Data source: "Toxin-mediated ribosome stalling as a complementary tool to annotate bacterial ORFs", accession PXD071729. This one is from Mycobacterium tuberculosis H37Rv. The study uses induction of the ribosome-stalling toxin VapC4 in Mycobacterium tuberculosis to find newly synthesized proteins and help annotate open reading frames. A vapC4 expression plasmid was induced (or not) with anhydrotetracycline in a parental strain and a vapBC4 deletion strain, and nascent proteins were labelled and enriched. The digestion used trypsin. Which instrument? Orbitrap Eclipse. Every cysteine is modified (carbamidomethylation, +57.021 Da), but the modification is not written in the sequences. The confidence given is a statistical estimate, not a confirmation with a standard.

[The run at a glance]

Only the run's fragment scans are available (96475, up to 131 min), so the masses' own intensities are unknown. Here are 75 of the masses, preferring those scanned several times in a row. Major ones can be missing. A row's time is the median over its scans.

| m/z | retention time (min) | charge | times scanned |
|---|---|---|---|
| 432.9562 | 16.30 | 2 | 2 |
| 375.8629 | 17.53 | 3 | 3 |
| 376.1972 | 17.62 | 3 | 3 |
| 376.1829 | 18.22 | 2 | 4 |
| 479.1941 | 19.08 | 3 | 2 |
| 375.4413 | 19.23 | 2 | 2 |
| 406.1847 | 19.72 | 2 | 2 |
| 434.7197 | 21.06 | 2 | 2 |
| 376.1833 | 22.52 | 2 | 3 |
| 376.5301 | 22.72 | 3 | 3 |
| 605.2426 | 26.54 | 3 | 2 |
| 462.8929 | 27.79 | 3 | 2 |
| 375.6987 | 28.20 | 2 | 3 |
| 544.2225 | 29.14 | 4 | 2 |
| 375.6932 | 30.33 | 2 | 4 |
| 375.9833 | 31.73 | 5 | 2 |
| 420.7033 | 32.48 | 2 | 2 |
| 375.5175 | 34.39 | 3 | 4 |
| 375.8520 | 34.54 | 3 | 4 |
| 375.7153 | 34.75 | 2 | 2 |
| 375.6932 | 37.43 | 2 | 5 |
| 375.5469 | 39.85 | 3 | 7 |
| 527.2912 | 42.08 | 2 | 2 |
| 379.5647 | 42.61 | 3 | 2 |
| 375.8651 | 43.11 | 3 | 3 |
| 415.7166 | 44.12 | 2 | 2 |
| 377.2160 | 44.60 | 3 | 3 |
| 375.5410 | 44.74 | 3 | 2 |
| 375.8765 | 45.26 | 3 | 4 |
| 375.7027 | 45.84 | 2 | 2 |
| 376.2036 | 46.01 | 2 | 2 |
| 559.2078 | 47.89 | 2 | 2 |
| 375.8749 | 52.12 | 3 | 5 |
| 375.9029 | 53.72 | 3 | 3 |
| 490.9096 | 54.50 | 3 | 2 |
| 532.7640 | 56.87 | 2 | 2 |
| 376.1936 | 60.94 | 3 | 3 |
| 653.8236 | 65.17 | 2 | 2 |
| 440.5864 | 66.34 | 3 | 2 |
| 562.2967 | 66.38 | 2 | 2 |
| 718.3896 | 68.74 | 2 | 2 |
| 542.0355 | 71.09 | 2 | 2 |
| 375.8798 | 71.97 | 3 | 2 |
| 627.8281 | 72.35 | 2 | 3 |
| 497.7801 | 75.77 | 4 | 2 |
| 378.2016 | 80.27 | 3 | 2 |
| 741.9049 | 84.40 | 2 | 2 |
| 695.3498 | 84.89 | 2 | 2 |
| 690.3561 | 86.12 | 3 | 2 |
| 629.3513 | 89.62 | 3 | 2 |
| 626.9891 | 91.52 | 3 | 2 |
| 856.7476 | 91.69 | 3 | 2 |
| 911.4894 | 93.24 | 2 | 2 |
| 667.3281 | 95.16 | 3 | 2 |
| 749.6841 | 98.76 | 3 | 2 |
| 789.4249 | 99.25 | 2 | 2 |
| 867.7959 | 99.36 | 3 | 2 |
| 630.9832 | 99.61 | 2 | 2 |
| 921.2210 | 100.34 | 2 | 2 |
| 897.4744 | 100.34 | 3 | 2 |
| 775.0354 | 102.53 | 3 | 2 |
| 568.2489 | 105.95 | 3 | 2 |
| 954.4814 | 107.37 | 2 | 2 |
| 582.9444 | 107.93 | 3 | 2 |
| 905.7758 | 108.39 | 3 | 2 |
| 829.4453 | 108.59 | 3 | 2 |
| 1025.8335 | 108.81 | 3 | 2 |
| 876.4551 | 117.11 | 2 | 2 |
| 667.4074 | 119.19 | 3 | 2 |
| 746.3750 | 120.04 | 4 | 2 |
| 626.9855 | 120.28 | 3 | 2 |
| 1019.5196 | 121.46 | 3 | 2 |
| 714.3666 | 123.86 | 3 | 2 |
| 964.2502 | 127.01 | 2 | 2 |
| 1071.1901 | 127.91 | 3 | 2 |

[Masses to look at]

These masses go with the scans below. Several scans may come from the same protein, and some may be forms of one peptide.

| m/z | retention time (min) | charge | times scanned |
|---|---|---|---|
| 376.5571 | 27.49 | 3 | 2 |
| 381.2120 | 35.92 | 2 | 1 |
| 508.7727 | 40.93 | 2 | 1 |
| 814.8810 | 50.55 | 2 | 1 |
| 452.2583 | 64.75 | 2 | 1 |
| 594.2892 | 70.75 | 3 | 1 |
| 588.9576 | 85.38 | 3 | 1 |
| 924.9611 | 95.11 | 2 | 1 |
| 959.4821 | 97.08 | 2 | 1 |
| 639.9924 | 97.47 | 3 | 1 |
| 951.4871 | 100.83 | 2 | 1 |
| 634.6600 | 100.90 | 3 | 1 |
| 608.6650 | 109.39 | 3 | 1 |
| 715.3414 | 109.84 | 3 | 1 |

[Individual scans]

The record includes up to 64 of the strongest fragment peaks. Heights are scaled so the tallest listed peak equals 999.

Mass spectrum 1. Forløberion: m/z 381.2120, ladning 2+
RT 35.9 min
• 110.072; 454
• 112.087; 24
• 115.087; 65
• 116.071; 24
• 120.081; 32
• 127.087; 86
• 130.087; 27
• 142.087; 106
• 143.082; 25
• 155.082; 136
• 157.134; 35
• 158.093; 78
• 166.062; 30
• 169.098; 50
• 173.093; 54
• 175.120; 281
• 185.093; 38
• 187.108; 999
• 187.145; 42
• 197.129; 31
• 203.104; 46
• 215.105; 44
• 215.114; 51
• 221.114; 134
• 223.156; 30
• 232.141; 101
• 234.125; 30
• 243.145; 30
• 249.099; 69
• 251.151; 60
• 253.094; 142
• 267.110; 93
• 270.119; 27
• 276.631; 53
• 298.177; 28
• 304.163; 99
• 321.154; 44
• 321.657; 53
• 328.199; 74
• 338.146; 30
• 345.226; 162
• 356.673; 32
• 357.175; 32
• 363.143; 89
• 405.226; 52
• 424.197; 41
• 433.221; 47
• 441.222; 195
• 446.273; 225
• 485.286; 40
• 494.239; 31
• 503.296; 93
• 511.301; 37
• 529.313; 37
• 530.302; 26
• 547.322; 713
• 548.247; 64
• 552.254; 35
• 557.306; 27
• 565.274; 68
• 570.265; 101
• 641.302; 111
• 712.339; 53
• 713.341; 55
Peptide matches:
#1 DVTTLGR [0.99]
Protein: Aspartokinase (ask, P9WPX3)
Fragment matches:
y1	175.120
y2	232.141
y3	345.226
y4	446.273
y5	547.322
b2	215.105
y1-NH3	158.093
y2-NH3	215.114
y3-NH3	328.199
y5-H2O	529.313
a2	187.108
internal-TT-H2O	185.093
internal-TT	203.104
imm. R-NH3	112.087
Likely co-fragmented peptide: EALHDQLAAEHER, 4+, precursor 380.44. Ions: y2 304.163, y3 441.222, y4 570.265, y5 641.302, y6 712.339

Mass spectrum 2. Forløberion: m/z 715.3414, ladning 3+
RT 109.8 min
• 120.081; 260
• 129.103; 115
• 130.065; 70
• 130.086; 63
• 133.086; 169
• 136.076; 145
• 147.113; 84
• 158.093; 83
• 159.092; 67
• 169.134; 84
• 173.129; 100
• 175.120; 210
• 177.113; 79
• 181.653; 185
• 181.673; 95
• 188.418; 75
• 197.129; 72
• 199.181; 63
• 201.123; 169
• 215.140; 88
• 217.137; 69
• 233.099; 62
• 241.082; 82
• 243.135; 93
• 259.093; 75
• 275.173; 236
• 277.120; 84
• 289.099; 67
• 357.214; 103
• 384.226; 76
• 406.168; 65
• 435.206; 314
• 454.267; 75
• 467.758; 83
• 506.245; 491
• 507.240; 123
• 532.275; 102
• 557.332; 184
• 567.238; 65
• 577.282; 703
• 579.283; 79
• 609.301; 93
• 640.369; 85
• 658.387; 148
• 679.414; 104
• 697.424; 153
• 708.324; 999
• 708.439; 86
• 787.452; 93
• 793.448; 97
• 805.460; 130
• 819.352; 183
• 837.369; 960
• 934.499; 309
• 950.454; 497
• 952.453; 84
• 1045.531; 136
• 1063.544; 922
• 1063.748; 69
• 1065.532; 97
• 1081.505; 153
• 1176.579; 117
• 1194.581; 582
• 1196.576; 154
Peptide matches:
#1 KLDTVTFEEMLEMAACGAK [0.99]
Protein: Aspartokinase (ask, P9WPX3)
Fragment matches:
y1	147.113
y3	275.173
y4	435.206
y5	506.245
y6	577.282
y7	708.324
y8	837.369
y9	950.454
y10	1081.505
b3	357.214
b5	557.332
b6	658.387
b7	805.460
b8	934.499
b8++	467.758
b9	1063.544
b9++	532.275
b10	1194.581
y1-H2O	129.103
y1-NH3	130.086
y2-NH3	201.123
y8-H2O	819.352
b6-H2O	640.369
b7-H2O	787.452
b9-H2O	1045.531
b10-H2O	1176.579
internal-LE-CO	215.140
internal-LE	243.135
internal-EE	259.093
internal-FE	277.120
internal-ACG	289.099
internal-FEE	406.168
imm. F	120.081

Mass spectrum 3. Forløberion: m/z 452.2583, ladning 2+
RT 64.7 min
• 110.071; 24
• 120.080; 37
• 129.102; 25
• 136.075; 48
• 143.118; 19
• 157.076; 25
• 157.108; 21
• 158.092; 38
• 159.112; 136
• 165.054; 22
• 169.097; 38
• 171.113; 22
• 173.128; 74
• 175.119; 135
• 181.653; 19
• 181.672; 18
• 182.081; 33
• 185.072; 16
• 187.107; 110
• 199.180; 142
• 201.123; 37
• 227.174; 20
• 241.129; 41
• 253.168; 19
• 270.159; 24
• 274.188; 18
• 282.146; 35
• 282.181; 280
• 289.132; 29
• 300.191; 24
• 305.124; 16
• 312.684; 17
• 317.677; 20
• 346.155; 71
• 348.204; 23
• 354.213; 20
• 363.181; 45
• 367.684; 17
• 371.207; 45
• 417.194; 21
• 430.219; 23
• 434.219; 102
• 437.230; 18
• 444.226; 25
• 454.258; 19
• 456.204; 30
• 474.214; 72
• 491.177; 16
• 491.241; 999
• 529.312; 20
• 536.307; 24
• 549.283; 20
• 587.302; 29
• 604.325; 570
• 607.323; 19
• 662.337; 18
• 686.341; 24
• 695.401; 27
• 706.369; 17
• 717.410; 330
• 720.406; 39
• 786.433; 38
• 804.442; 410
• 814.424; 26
Peptide matches:
#1 VSLIGAGMR [0.99]
Protein: Aspartokinase (ask, P9WPX3)
Fragment matches:
y1	175.119
y3	363.181
y4	434.219
y5	491.241
y6	604.325
y7	717.410
y8	804.442
b2	187.107
b3	300.191
y1-H2O	157.108
y1-NH3	158.092
y2-NH3	289.132
y3-NH3	346.155
y4-NH3	417.194
y5-NH3	474.214
y6-NH3	587.302
y8-H2O	786.433
b2-H2O	169.097
b3-H2O	282.181
a2	159.112
internal-IG-CO	143.118
internal-IG	171.113
internal-SL-CO	173.128
internal-LI-CO	199.180
internal-SL	201.123
internal-LI	227.174

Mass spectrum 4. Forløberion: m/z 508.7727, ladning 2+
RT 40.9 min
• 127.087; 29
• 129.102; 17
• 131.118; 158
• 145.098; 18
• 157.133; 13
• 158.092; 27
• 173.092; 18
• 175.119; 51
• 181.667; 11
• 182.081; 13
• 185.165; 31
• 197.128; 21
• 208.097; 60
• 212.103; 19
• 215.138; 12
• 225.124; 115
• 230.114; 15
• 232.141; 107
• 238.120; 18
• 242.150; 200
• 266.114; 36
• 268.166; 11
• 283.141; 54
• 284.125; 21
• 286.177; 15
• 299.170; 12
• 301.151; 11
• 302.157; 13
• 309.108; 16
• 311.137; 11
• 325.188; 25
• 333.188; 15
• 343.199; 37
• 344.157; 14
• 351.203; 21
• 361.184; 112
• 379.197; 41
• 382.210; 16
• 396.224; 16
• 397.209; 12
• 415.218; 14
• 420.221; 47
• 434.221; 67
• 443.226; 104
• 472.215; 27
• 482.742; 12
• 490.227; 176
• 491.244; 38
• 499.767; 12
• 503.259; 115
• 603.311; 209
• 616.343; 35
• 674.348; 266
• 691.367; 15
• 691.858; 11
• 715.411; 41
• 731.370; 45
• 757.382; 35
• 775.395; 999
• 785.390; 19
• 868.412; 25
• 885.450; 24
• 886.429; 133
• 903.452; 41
Peptide matches:
#1 LQTALEEGR [0.99]
Protein: Aspartokinase (ask, P9WPX3)
Fragment matches:
y1	175.119
y2	232.141
y3	361.184
y4	490.227
y5	603.311
y5++	302.157
y6	674.348
y7	775.395
y8	903.452
b2	242.150
b3	343.199
y1-NH3	158.092
y3-NH3	344.157
y4-H2O	472.215
y7-H2O	757.382
y7-H2O++	379.197
y8-H2O	885.450
y8-NH3	886.429
y8-H2O++	443.226
b2-NH3	225.124
b3-H2O	325.188
b4-H2O	396.224
b4-NH3	397.209
precursor-H2O++	499.767
internal-TA-CO	145.098
internal-TA	173.092
internal-QT-H2O	212.103
internal-QT	230.114
internal-TAL-H2O	268.166
internal-QTA-H2O	283.141
internal-TAL	286.177
internal-QTA	301.151
internal-TALE	415.218

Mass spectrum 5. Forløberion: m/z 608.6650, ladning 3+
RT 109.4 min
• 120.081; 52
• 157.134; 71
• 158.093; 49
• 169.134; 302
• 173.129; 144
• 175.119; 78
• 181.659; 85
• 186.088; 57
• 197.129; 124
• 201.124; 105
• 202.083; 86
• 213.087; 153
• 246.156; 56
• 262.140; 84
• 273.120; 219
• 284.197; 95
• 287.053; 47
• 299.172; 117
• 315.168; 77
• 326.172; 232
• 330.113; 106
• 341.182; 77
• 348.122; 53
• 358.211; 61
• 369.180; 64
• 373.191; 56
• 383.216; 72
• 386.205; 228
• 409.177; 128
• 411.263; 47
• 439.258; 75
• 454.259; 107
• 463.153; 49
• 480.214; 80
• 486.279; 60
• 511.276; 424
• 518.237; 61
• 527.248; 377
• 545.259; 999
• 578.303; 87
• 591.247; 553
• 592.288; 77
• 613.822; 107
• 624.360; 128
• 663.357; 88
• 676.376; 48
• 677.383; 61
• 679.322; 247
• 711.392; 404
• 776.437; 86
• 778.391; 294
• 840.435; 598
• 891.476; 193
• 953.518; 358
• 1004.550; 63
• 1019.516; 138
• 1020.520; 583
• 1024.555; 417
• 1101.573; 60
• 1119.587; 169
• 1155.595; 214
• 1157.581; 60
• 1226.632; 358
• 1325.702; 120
Peptide matches:
#1 ISNALVAMAIESLGAHAR [0.99]
Protein: Aspartokinase (ask, P9WPX3)
Fragment matches:
y1	175.119
y2	246.156
y3	383.216
y4	454.259
y5	511.276
y6	624.360
y7	711.392
y8	840.435
y9	953.518
y10	1024.555
y11	1155.595
y11++	578.303
y12	1226.632
y12++	613.822
y13	1325.702
y13++	663.357
b2	201.124
b3	315.168
b4	386.205
y1-NH3	158.093
b4-NH3	369.180
a2	173.129
a4	358.211
internal-SNA	273.120
internal-ALV	284.197
internal-NAL	299.172
internal-VAMA	373.191

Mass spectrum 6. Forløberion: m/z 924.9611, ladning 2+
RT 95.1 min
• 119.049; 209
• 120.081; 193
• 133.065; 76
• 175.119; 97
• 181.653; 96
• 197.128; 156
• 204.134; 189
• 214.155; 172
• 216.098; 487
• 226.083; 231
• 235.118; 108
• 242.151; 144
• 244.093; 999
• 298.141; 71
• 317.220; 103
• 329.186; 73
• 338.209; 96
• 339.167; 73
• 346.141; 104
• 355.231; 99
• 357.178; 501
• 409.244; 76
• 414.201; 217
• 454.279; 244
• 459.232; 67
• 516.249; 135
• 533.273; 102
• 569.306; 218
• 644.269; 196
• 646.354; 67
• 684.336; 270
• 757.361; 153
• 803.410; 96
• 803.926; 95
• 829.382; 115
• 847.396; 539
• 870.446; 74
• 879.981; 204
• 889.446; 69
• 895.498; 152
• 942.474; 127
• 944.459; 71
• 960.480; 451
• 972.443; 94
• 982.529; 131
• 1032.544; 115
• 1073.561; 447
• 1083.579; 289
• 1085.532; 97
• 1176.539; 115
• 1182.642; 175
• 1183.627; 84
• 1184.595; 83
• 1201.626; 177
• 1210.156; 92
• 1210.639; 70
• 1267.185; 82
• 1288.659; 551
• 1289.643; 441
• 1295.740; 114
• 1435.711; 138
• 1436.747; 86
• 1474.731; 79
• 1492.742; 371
Peptide matches:
#1 NEIGFSQLLYDDHIGK [0.99]
Protein: Aspartokinase (ask, P9WPX3)
Fragment matches:
y2	204.134
y3	317.220
y4	454.279
y5	569.306
y6	684.336
y7	847.396
y8	960.480
y9	1073.561
y10	1201.626
y11	1288.659
y12	1435.711
y13	1492.742
y14++	803.410
b2	244.093
b3	357.178
b4	414.201
b8	889.446
y7-H2O	829.382
y8-H2O	942.474
y10-H2O	1183.627
y10-NH3	1184.595
y13-H2O	1474.731
b2-H2O	226.083
b3-H2O	339.167
a2	216.098
a3	329.186
imm. F	120.081
Likely co-fragmented peptide: QLIAANVSAFPHTQLVTSPANPEIVR, 3+, precursor 925.17. Ions: y1 175.119, b2 242.151, y8 895.498, y9 982.529, y10 1083.579, y12 1295.740

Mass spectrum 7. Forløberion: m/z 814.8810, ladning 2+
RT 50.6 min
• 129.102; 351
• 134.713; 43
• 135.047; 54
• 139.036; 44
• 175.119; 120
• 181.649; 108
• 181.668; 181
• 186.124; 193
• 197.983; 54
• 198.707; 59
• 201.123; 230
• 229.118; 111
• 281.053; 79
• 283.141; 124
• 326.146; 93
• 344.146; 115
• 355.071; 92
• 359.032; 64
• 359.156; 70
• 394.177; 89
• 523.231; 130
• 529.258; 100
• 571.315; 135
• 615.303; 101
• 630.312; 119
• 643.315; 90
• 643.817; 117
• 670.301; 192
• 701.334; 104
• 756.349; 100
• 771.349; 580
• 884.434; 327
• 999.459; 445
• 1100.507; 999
Peptide matches:
#1 VEDGKTDITFTCSR [0.99]
Protein: Aspartokinase (ask, P9WPX3)
Fragment matches:
y1	175.119
y4	523.231
y5	670.301
y6	771.349
y7	884.434
y8	999.459
y9	1100.507
y11++	643.315
b2	229.118
b3	344.146
b5	529.258
b6	630.312
y13-H2O++	756.349
a2	201.123
internal-GK	186.124
y11++ 13C	643.817

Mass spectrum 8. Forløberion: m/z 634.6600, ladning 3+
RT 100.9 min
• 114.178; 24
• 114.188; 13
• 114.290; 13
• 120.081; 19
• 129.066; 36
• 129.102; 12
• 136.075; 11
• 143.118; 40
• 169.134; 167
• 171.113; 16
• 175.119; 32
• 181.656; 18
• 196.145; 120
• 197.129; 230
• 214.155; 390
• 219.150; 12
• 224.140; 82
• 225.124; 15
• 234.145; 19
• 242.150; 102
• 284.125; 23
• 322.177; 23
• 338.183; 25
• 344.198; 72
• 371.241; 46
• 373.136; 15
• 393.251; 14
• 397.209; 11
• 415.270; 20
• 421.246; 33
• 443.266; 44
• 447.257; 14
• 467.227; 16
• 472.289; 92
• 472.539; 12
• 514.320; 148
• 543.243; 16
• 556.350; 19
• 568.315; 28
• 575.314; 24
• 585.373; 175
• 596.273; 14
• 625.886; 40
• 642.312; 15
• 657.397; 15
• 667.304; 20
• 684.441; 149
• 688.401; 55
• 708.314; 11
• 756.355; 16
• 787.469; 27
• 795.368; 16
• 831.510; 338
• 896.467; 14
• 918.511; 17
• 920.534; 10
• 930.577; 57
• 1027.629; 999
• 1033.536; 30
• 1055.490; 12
Peptide matches:
#1 AVADADVNIDMVLQNVSK [0.99]
Protein: Aspartokinase (ask, P9WPX3)
Fragment matches:
y2	234.145
y4	447.257
y5	575.314
y6	688.401
y7	787.469
y8	918.511
y9	1033.536
b2	171.113
b3	242.150
b6	543.243
b7	642.312
b8	756.355
y1-H2O	129.102
b3-H2O	224.140
a2	143.118
a3	214.155
internal-ADAD	373.136
Likely co-fragmented peptide: QIPVFVLTPVR, 2+, precursor 634.89. Ions: y1 175.119, y3 371.241, y4 472.289, y5 585.373, y6 684.441, y7 831.510, y8 930.577, y9 1027.629

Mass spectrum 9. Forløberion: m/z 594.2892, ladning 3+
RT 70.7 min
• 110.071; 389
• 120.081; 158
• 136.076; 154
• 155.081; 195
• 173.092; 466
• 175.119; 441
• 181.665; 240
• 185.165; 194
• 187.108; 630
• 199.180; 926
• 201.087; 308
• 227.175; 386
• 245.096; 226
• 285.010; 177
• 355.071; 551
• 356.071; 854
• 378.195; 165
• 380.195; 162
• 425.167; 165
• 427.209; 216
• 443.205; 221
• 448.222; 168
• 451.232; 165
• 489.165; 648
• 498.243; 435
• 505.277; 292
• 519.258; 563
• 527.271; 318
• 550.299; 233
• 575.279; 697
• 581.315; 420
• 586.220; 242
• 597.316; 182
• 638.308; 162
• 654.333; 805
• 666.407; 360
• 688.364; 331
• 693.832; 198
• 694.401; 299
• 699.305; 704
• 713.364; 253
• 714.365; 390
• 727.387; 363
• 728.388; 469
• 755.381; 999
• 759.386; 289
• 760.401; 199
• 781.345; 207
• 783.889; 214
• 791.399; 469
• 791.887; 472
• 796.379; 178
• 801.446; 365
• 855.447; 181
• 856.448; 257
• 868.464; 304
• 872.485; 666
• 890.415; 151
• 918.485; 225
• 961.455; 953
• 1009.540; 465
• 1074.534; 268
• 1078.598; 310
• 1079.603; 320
Peptide matches:
#1 DVPM[+15.9949]EDPILTGVAHDR [0.99]
Protein: Aspartokinase (ask, P9WPX3)
Fragment matches:
y1	175.119
y3	427.209
y4	498.243
y5	597.316
y6	654.333
y7	755.381
y7++	378.195
y8	868.464
y10	1078.598
y14++	783.889
a2	187.108
internal-PM[+15.9949]ED	489.165
internal-PM[+15.9949]EDP	586.220
internal-PM[+15.9949]EDPI	699.305
imm. H	110.071
y10 13C	1079.603
Likely co-fragmented peptide: ELHAVYPLQSITHNR, 3+, precursor 593.32. Ions: b3 380.195, b4 451.232, y4 527.271, b5 550.299, b6 713.364, y6 727.387, y7 855.447

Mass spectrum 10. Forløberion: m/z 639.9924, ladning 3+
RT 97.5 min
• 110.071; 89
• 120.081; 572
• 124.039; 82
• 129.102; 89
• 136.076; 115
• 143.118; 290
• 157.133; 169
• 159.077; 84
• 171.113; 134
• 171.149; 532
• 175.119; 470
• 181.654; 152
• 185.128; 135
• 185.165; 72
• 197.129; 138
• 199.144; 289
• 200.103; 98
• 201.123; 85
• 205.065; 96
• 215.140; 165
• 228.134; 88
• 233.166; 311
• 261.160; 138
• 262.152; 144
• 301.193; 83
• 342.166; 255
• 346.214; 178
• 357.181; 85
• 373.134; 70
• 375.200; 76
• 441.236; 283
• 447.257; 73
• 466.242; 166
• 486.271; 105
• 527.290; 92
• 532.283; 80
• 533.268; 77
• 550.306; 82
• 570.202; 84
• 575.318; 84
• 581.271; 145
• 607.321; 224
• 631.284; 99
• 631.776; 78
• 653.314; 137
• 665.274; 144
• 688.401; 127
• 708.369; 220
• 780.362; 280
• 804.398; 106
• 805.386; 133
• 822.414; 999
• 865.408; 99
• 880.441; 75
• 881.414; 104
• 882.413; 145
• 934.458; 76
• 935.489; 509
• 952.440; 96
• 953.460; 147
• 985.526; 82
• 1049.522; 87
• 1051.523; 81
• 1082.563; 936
Against scan 8, this peptide measures about 16.00 Da heavier. Shared peaks include scan 8's b2, y4, y5 and y6. Moved by the same mass: that scan's y9 to 1049.522.
Peptide matches:
#1 AVADADVNIDM[+15.9949]VLQNVSK [0.90]
Protein: Aspartokinase (ask, P9WPX3)
Fragment matches:
y4	447.257
y5	575.318
y6	688.401
y9	1049.522
b2	171.113
b4	357.181
y1-H2O	129.102
y16-H2O++	865.408
a2	143.118
Likely co-fragmented peptide: GM[+15.9949]LTLFEGVATGAADGYAR, 3+, precursor 639.31. Ions: y1 175.119, b2 205.065, y4 466.242, b5 532.283, y5 581.271, y8 780.362, y9 881.414, y11 1051.523

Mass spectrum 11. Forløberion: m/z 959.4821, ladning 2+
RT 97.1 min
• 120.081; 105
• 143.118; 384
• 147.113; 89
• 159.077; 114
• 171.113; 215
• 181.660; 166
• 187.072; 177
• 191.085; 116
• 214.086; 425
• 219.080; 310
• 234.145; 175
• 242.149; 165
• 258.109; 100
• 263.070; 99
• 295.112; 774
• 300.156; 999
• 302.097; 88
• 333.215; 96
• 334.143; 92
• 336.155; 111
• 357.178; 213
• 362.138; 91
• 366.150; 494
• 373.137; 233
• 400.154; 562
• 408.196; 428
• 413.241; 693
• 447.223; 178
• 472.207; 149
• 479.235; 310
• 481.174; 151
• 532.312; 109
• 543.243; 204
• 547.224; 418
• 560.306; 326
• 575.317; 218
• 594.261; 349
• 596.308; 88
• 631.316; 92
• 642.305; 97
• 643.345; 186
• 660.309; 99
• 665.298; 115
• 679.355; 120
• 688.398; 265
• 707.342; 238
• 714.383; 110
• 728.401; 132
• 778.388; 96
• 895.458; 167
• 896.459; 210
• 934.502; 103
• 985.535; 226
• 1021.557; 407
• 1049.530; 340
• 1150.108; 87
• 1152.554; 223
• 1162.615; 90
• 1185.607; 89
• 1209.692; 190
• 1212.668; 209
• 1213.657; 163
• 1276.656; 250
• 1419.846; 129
The same neutral mass as scan 10, at another charge and at about the same time. Shared peaks include that scan's b2, b4, y5, y6 and y9.
Peptide matches:
#1 AVADADVNIDM[+15.9949]VLQNVSK [0.99]
Protein: Aspartokinase (ask, P9WPX3)
Fragment matches:
y1	147.113
y2	234.145
y3	333.215
y5	575.317
y6	688.398
y8	934.502
y9	1049.530
y10	1162.615
y11	1276.656
b2	171.113
b3	242.149
b4	357.178
b6	543.243
b7	642.305
y9-CH4SO	985.535
y12-H2O++	679.355
a2	143.118
internal-ADA	258.109
internal-DAD	302.097
internal-DM[+15.9949]V	362.138
internal-ADAD	373.137

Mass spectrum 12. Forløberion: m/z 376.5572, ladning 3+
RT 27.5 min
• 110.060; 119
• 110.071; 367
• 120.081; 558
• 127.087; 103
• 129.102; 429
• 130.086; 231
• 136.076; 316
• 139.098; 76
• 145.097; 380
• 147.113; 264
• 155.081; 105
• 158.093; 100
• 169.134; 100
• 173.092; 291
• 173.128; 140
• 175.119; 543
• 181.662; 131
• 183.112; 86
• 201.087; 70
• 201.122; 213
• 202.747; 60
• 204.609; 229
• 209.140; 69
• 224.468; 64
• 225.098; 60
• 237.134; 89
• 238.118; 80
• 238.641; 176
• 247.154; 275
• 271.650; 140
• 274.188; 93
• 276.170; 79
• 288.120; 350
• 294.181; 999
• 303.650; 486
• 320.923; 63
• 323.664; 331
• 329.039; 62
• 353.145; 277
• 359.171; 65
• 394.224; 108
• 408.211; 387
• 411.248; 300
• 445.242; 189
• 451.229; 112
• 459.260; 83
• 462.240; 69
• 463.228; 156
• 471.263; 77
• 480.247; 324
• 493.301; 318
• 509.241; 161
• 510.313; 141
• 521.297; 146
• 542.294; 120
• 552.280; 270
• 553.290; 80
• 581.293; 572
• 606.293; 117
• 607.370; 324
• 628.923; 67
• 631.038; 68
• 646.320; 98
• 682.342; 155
Peptide matches:
#1 RHNIPVHVR [0.99]
Protein: Aspartokinase (ask, P9WPX3)
Fragment matches:
y1	175.119
y2	274.188
y3	411.248
y4	510.313
y5	607.370
b3	408.211
b3++	204.609
b4	521.297
y1-NH3	158.093
y3-NH3	394.224
a4	493.301
imm. H	110.071

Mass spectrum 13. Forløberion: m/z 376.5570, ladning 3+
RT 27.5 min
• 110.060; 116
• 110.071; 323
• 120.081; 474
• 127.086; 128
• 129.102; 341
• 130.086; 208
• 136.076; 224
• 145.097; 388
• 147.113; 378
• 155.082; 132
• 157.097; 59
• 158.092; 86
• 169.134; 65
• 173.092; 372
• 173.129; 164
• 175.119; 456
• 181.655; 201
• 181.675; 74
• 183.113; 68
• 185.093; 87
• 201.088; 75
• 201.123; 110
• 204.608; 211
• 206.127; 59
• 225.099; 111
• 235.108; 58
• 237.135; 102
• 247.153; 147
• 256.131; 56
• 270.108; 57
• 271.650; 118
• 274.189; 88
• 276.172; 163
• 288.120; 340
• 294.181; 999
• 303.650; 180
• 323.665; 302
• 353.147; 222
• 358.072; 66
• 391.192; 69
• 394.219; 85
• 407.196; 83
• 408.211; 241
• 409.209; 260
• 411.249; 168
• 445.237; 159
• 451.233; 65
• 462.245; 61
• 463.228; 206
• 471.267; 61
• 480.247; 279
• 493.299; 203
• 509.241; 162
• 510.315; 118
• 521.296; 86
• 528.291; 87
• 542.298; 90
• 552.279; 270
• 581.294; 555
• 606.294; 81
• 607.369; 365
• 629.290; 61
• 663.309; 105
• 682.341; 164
Same precursor as scan 12 and at about the same time. Recurring here: scan 12's b3, b3++, b4, y1, y2, y3, y4 and y5.
Peptide matches:
#1 RHNIPVHVR [0.99]
Protein: Aspartokinase (ask, P9WPX3)
Fragment matches:
y1	175.119
y2	274.189
y3	411.249
y3++	206.127
y4	510.315
y5	607.369
b3	408.211
b3++	204.608
b4	521.296
y1-NH3	158.092
y3-NH3	394.219
a4	493.299
imm. H	110.071
Likely co-fragmented peptide: ATTADFK, 2+, precursor 377.19. Ions: y1 147.113, b2 173.092, y2 294.181, y3 409.209, y4 480.247, y5 581.294, y6 682.341

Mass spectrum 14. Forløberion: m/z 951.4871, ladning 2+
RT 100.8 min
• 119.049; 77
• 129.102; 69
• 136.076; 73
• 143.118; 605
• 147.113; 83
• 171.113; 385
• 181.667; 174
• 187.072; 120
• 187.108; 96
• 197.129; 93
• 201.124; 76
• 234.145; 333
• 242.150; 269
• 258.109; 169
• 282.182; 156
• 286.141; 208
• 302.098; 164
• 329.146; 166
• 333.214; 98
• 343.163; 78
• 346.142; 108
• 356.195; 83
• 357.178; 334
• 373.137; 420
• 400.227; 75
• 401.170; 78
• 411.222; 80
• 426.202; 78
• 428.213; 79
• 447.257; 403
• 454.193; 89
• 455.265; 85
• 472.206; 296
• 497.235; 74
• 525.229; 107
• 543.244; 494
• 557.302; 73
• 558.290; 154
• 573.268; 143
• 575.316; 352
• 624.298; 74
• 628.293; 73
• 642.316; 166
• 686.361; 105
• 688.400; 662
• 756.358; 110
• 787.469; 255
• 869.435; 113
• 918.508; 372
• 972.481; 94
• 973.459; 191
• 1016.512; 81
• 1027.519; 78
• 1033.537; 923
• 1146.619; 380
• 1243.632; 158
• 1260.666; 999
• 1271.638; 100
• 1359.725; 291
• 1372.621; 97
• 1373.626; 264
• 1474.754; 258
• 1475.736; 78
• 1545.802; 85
The same neutral mass as scan 8, at another charge and at about the same time. Shared peaks include scan 8's b8, y2, y4, y5, y6, y7, y8 and y9.
Peptide matches:
#1 AVADADVNIDMVLQNVSK [0.99]
Protein: Aspartokinase (ask, P9WPX3)
Fragment matches:
y1	147.113
y2	234.145
y3	333.214
y4	447.257
y5	575.316
y6	688.400
y7	787.469
y8	918.508
y9	1033.537
y10	1146.619
y11	1260.666
y12	1359.725
y13	1474.754
y14	1545.802
b2	171.113
b3	242.150
b4	357.178
b5	428.213
b6	543.244
b7	642.316
b8	756.358
b9	869.435
y1-H2O	129.102
y5-H2O	557.302
y5-NH3	558.290
y9-NH3	1016.512
y11-NH3	1243.632
b6-H2O	525.229
b7-H2O	624.298
a2	143.118
internal-AD	187.072
internal-VS	187.108
internal-ADA	258.109
internal-VAD	286.141
internal-DAD	302.098
internal-DVN	329.146
internal-NID	343.163
internal-DMV	346.142
internal-LQN	356.195
internal-ADAD	373.137
internal-DADV	401.170
internal-VLQN	455.265

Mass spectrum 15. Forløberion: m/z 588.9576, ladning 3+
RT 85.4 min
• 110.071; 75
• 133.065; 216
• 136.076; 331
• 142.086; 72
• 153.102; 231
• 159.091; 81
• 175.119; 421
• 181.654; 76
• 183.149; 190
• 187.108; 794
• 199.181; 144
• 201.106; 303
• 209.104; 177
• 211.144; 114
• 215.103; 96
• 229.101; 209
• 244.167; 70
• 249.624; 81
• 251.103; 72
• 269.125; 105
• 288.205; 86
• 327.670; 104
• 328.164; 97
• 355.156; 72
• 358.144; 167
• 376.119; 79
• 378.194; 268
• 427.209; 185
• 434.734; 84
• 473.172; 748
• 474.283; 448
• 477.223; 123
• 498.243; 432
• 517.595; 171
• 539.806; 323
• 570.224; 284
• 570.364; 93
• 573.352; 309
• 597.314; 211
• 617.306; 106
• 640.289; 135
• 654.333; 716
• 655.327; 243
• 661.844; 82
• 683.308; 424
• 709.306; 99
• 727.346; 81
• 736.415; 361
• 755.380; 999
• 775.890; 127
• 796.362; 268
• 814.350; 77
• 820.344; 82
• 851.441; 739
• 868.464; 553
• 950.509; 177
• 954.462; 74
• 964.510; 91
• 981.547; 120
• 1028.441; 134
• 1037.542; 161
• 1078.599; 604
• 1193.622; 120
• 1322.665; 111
Compared with scan 9, the neutral mass is about 15.99 Da lighter. Shared peaks include scan 9's y3, y4, y5, y6, y7, y7++, y8 and y10. Shifted by that mass, divided by the ion's charge: scan 9's y14++ to 775.890.
Peptide matches:
#1 DVPMEDPILTGVAHDR [0.99]
Protein: Aspartokinase (ask, P9WPX3)
Fragment matches:
y1	175.119
y3	427.209
y4	498.243
y4++	249.624
y5	597.314
y6	654.333
y6++	327.670
y7	755.380
y7++	378.194
y8	868.464
y8++	434.734
y9	981.547
y10	1078.599
y10++	539.806
y11	1193.622
y12	1322.665
y12++	661.844
y14++	775.890
y14+++	517.595
b2	215.103
y8-NH3	851.441
y9-NH3	964.510
a2	187.108
internal-PI-CO	183.149
internal-PM-CO	201.106
internal-AH	209.104
internal-PI	211.144
internal-PM	229.101
internal-PME	358.144
internal-MED	376.119
internal-PMED	473.172
internal-PMEDP	570.224
internal-PMEDPI	683.308
imm. H	110.071

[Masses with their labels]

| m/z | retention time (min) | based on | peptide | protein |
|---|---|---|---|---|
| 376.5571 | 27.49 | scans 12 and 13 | RHNIPVHVR | ask |
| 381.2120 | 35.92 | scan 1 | DVTTLGR | ask |
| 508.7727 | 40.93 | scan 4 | LQTALEEGR | ask |
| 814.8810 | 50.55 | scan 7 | VEDGKTDITFTCSR | ask |
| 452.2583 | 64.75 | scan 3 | VSLIGAGMR | ask |
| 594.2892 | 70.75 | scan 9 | DVPM[+15.9949]EDPILTGVAHDR | ask |
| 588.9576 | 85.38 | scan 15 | DVPMEDPILTGVAHDR | ask |
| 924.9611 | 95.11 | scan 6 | NEIGFSQLLYDDHIGK | ask |
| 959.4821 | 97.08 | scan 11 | AVADADVNIDM[+15.9949]VLQNVSK | ask |
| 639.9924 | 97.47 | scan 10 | AVADADVNIDM[+15.9949]VLQNVSK | ask |
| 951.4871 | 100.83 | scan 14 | AVADADVNIDMVLQNVSK | ask |
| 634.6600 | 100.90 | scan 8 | AVADADVNIDMVLQNVSK | ask |
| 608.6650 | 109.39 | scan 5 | ISNALVAMAIESLGAHAR | ask |
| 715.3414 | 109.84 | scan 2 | KLDTVTFEEMLEMAACGAK | ask |

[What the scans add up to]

- Scans 1, 2, 3, 4, 5, 6, 7, 8, 9, 10, 11, 12, 13, 14 and 15: 10 peptides of Aspartokinase (ask, P9WPX3). These scans cover residues 76-93, 121-129, 145-151, 192-210, 222-230, 247-262, 285-316 and 331-355 of its 421 residues.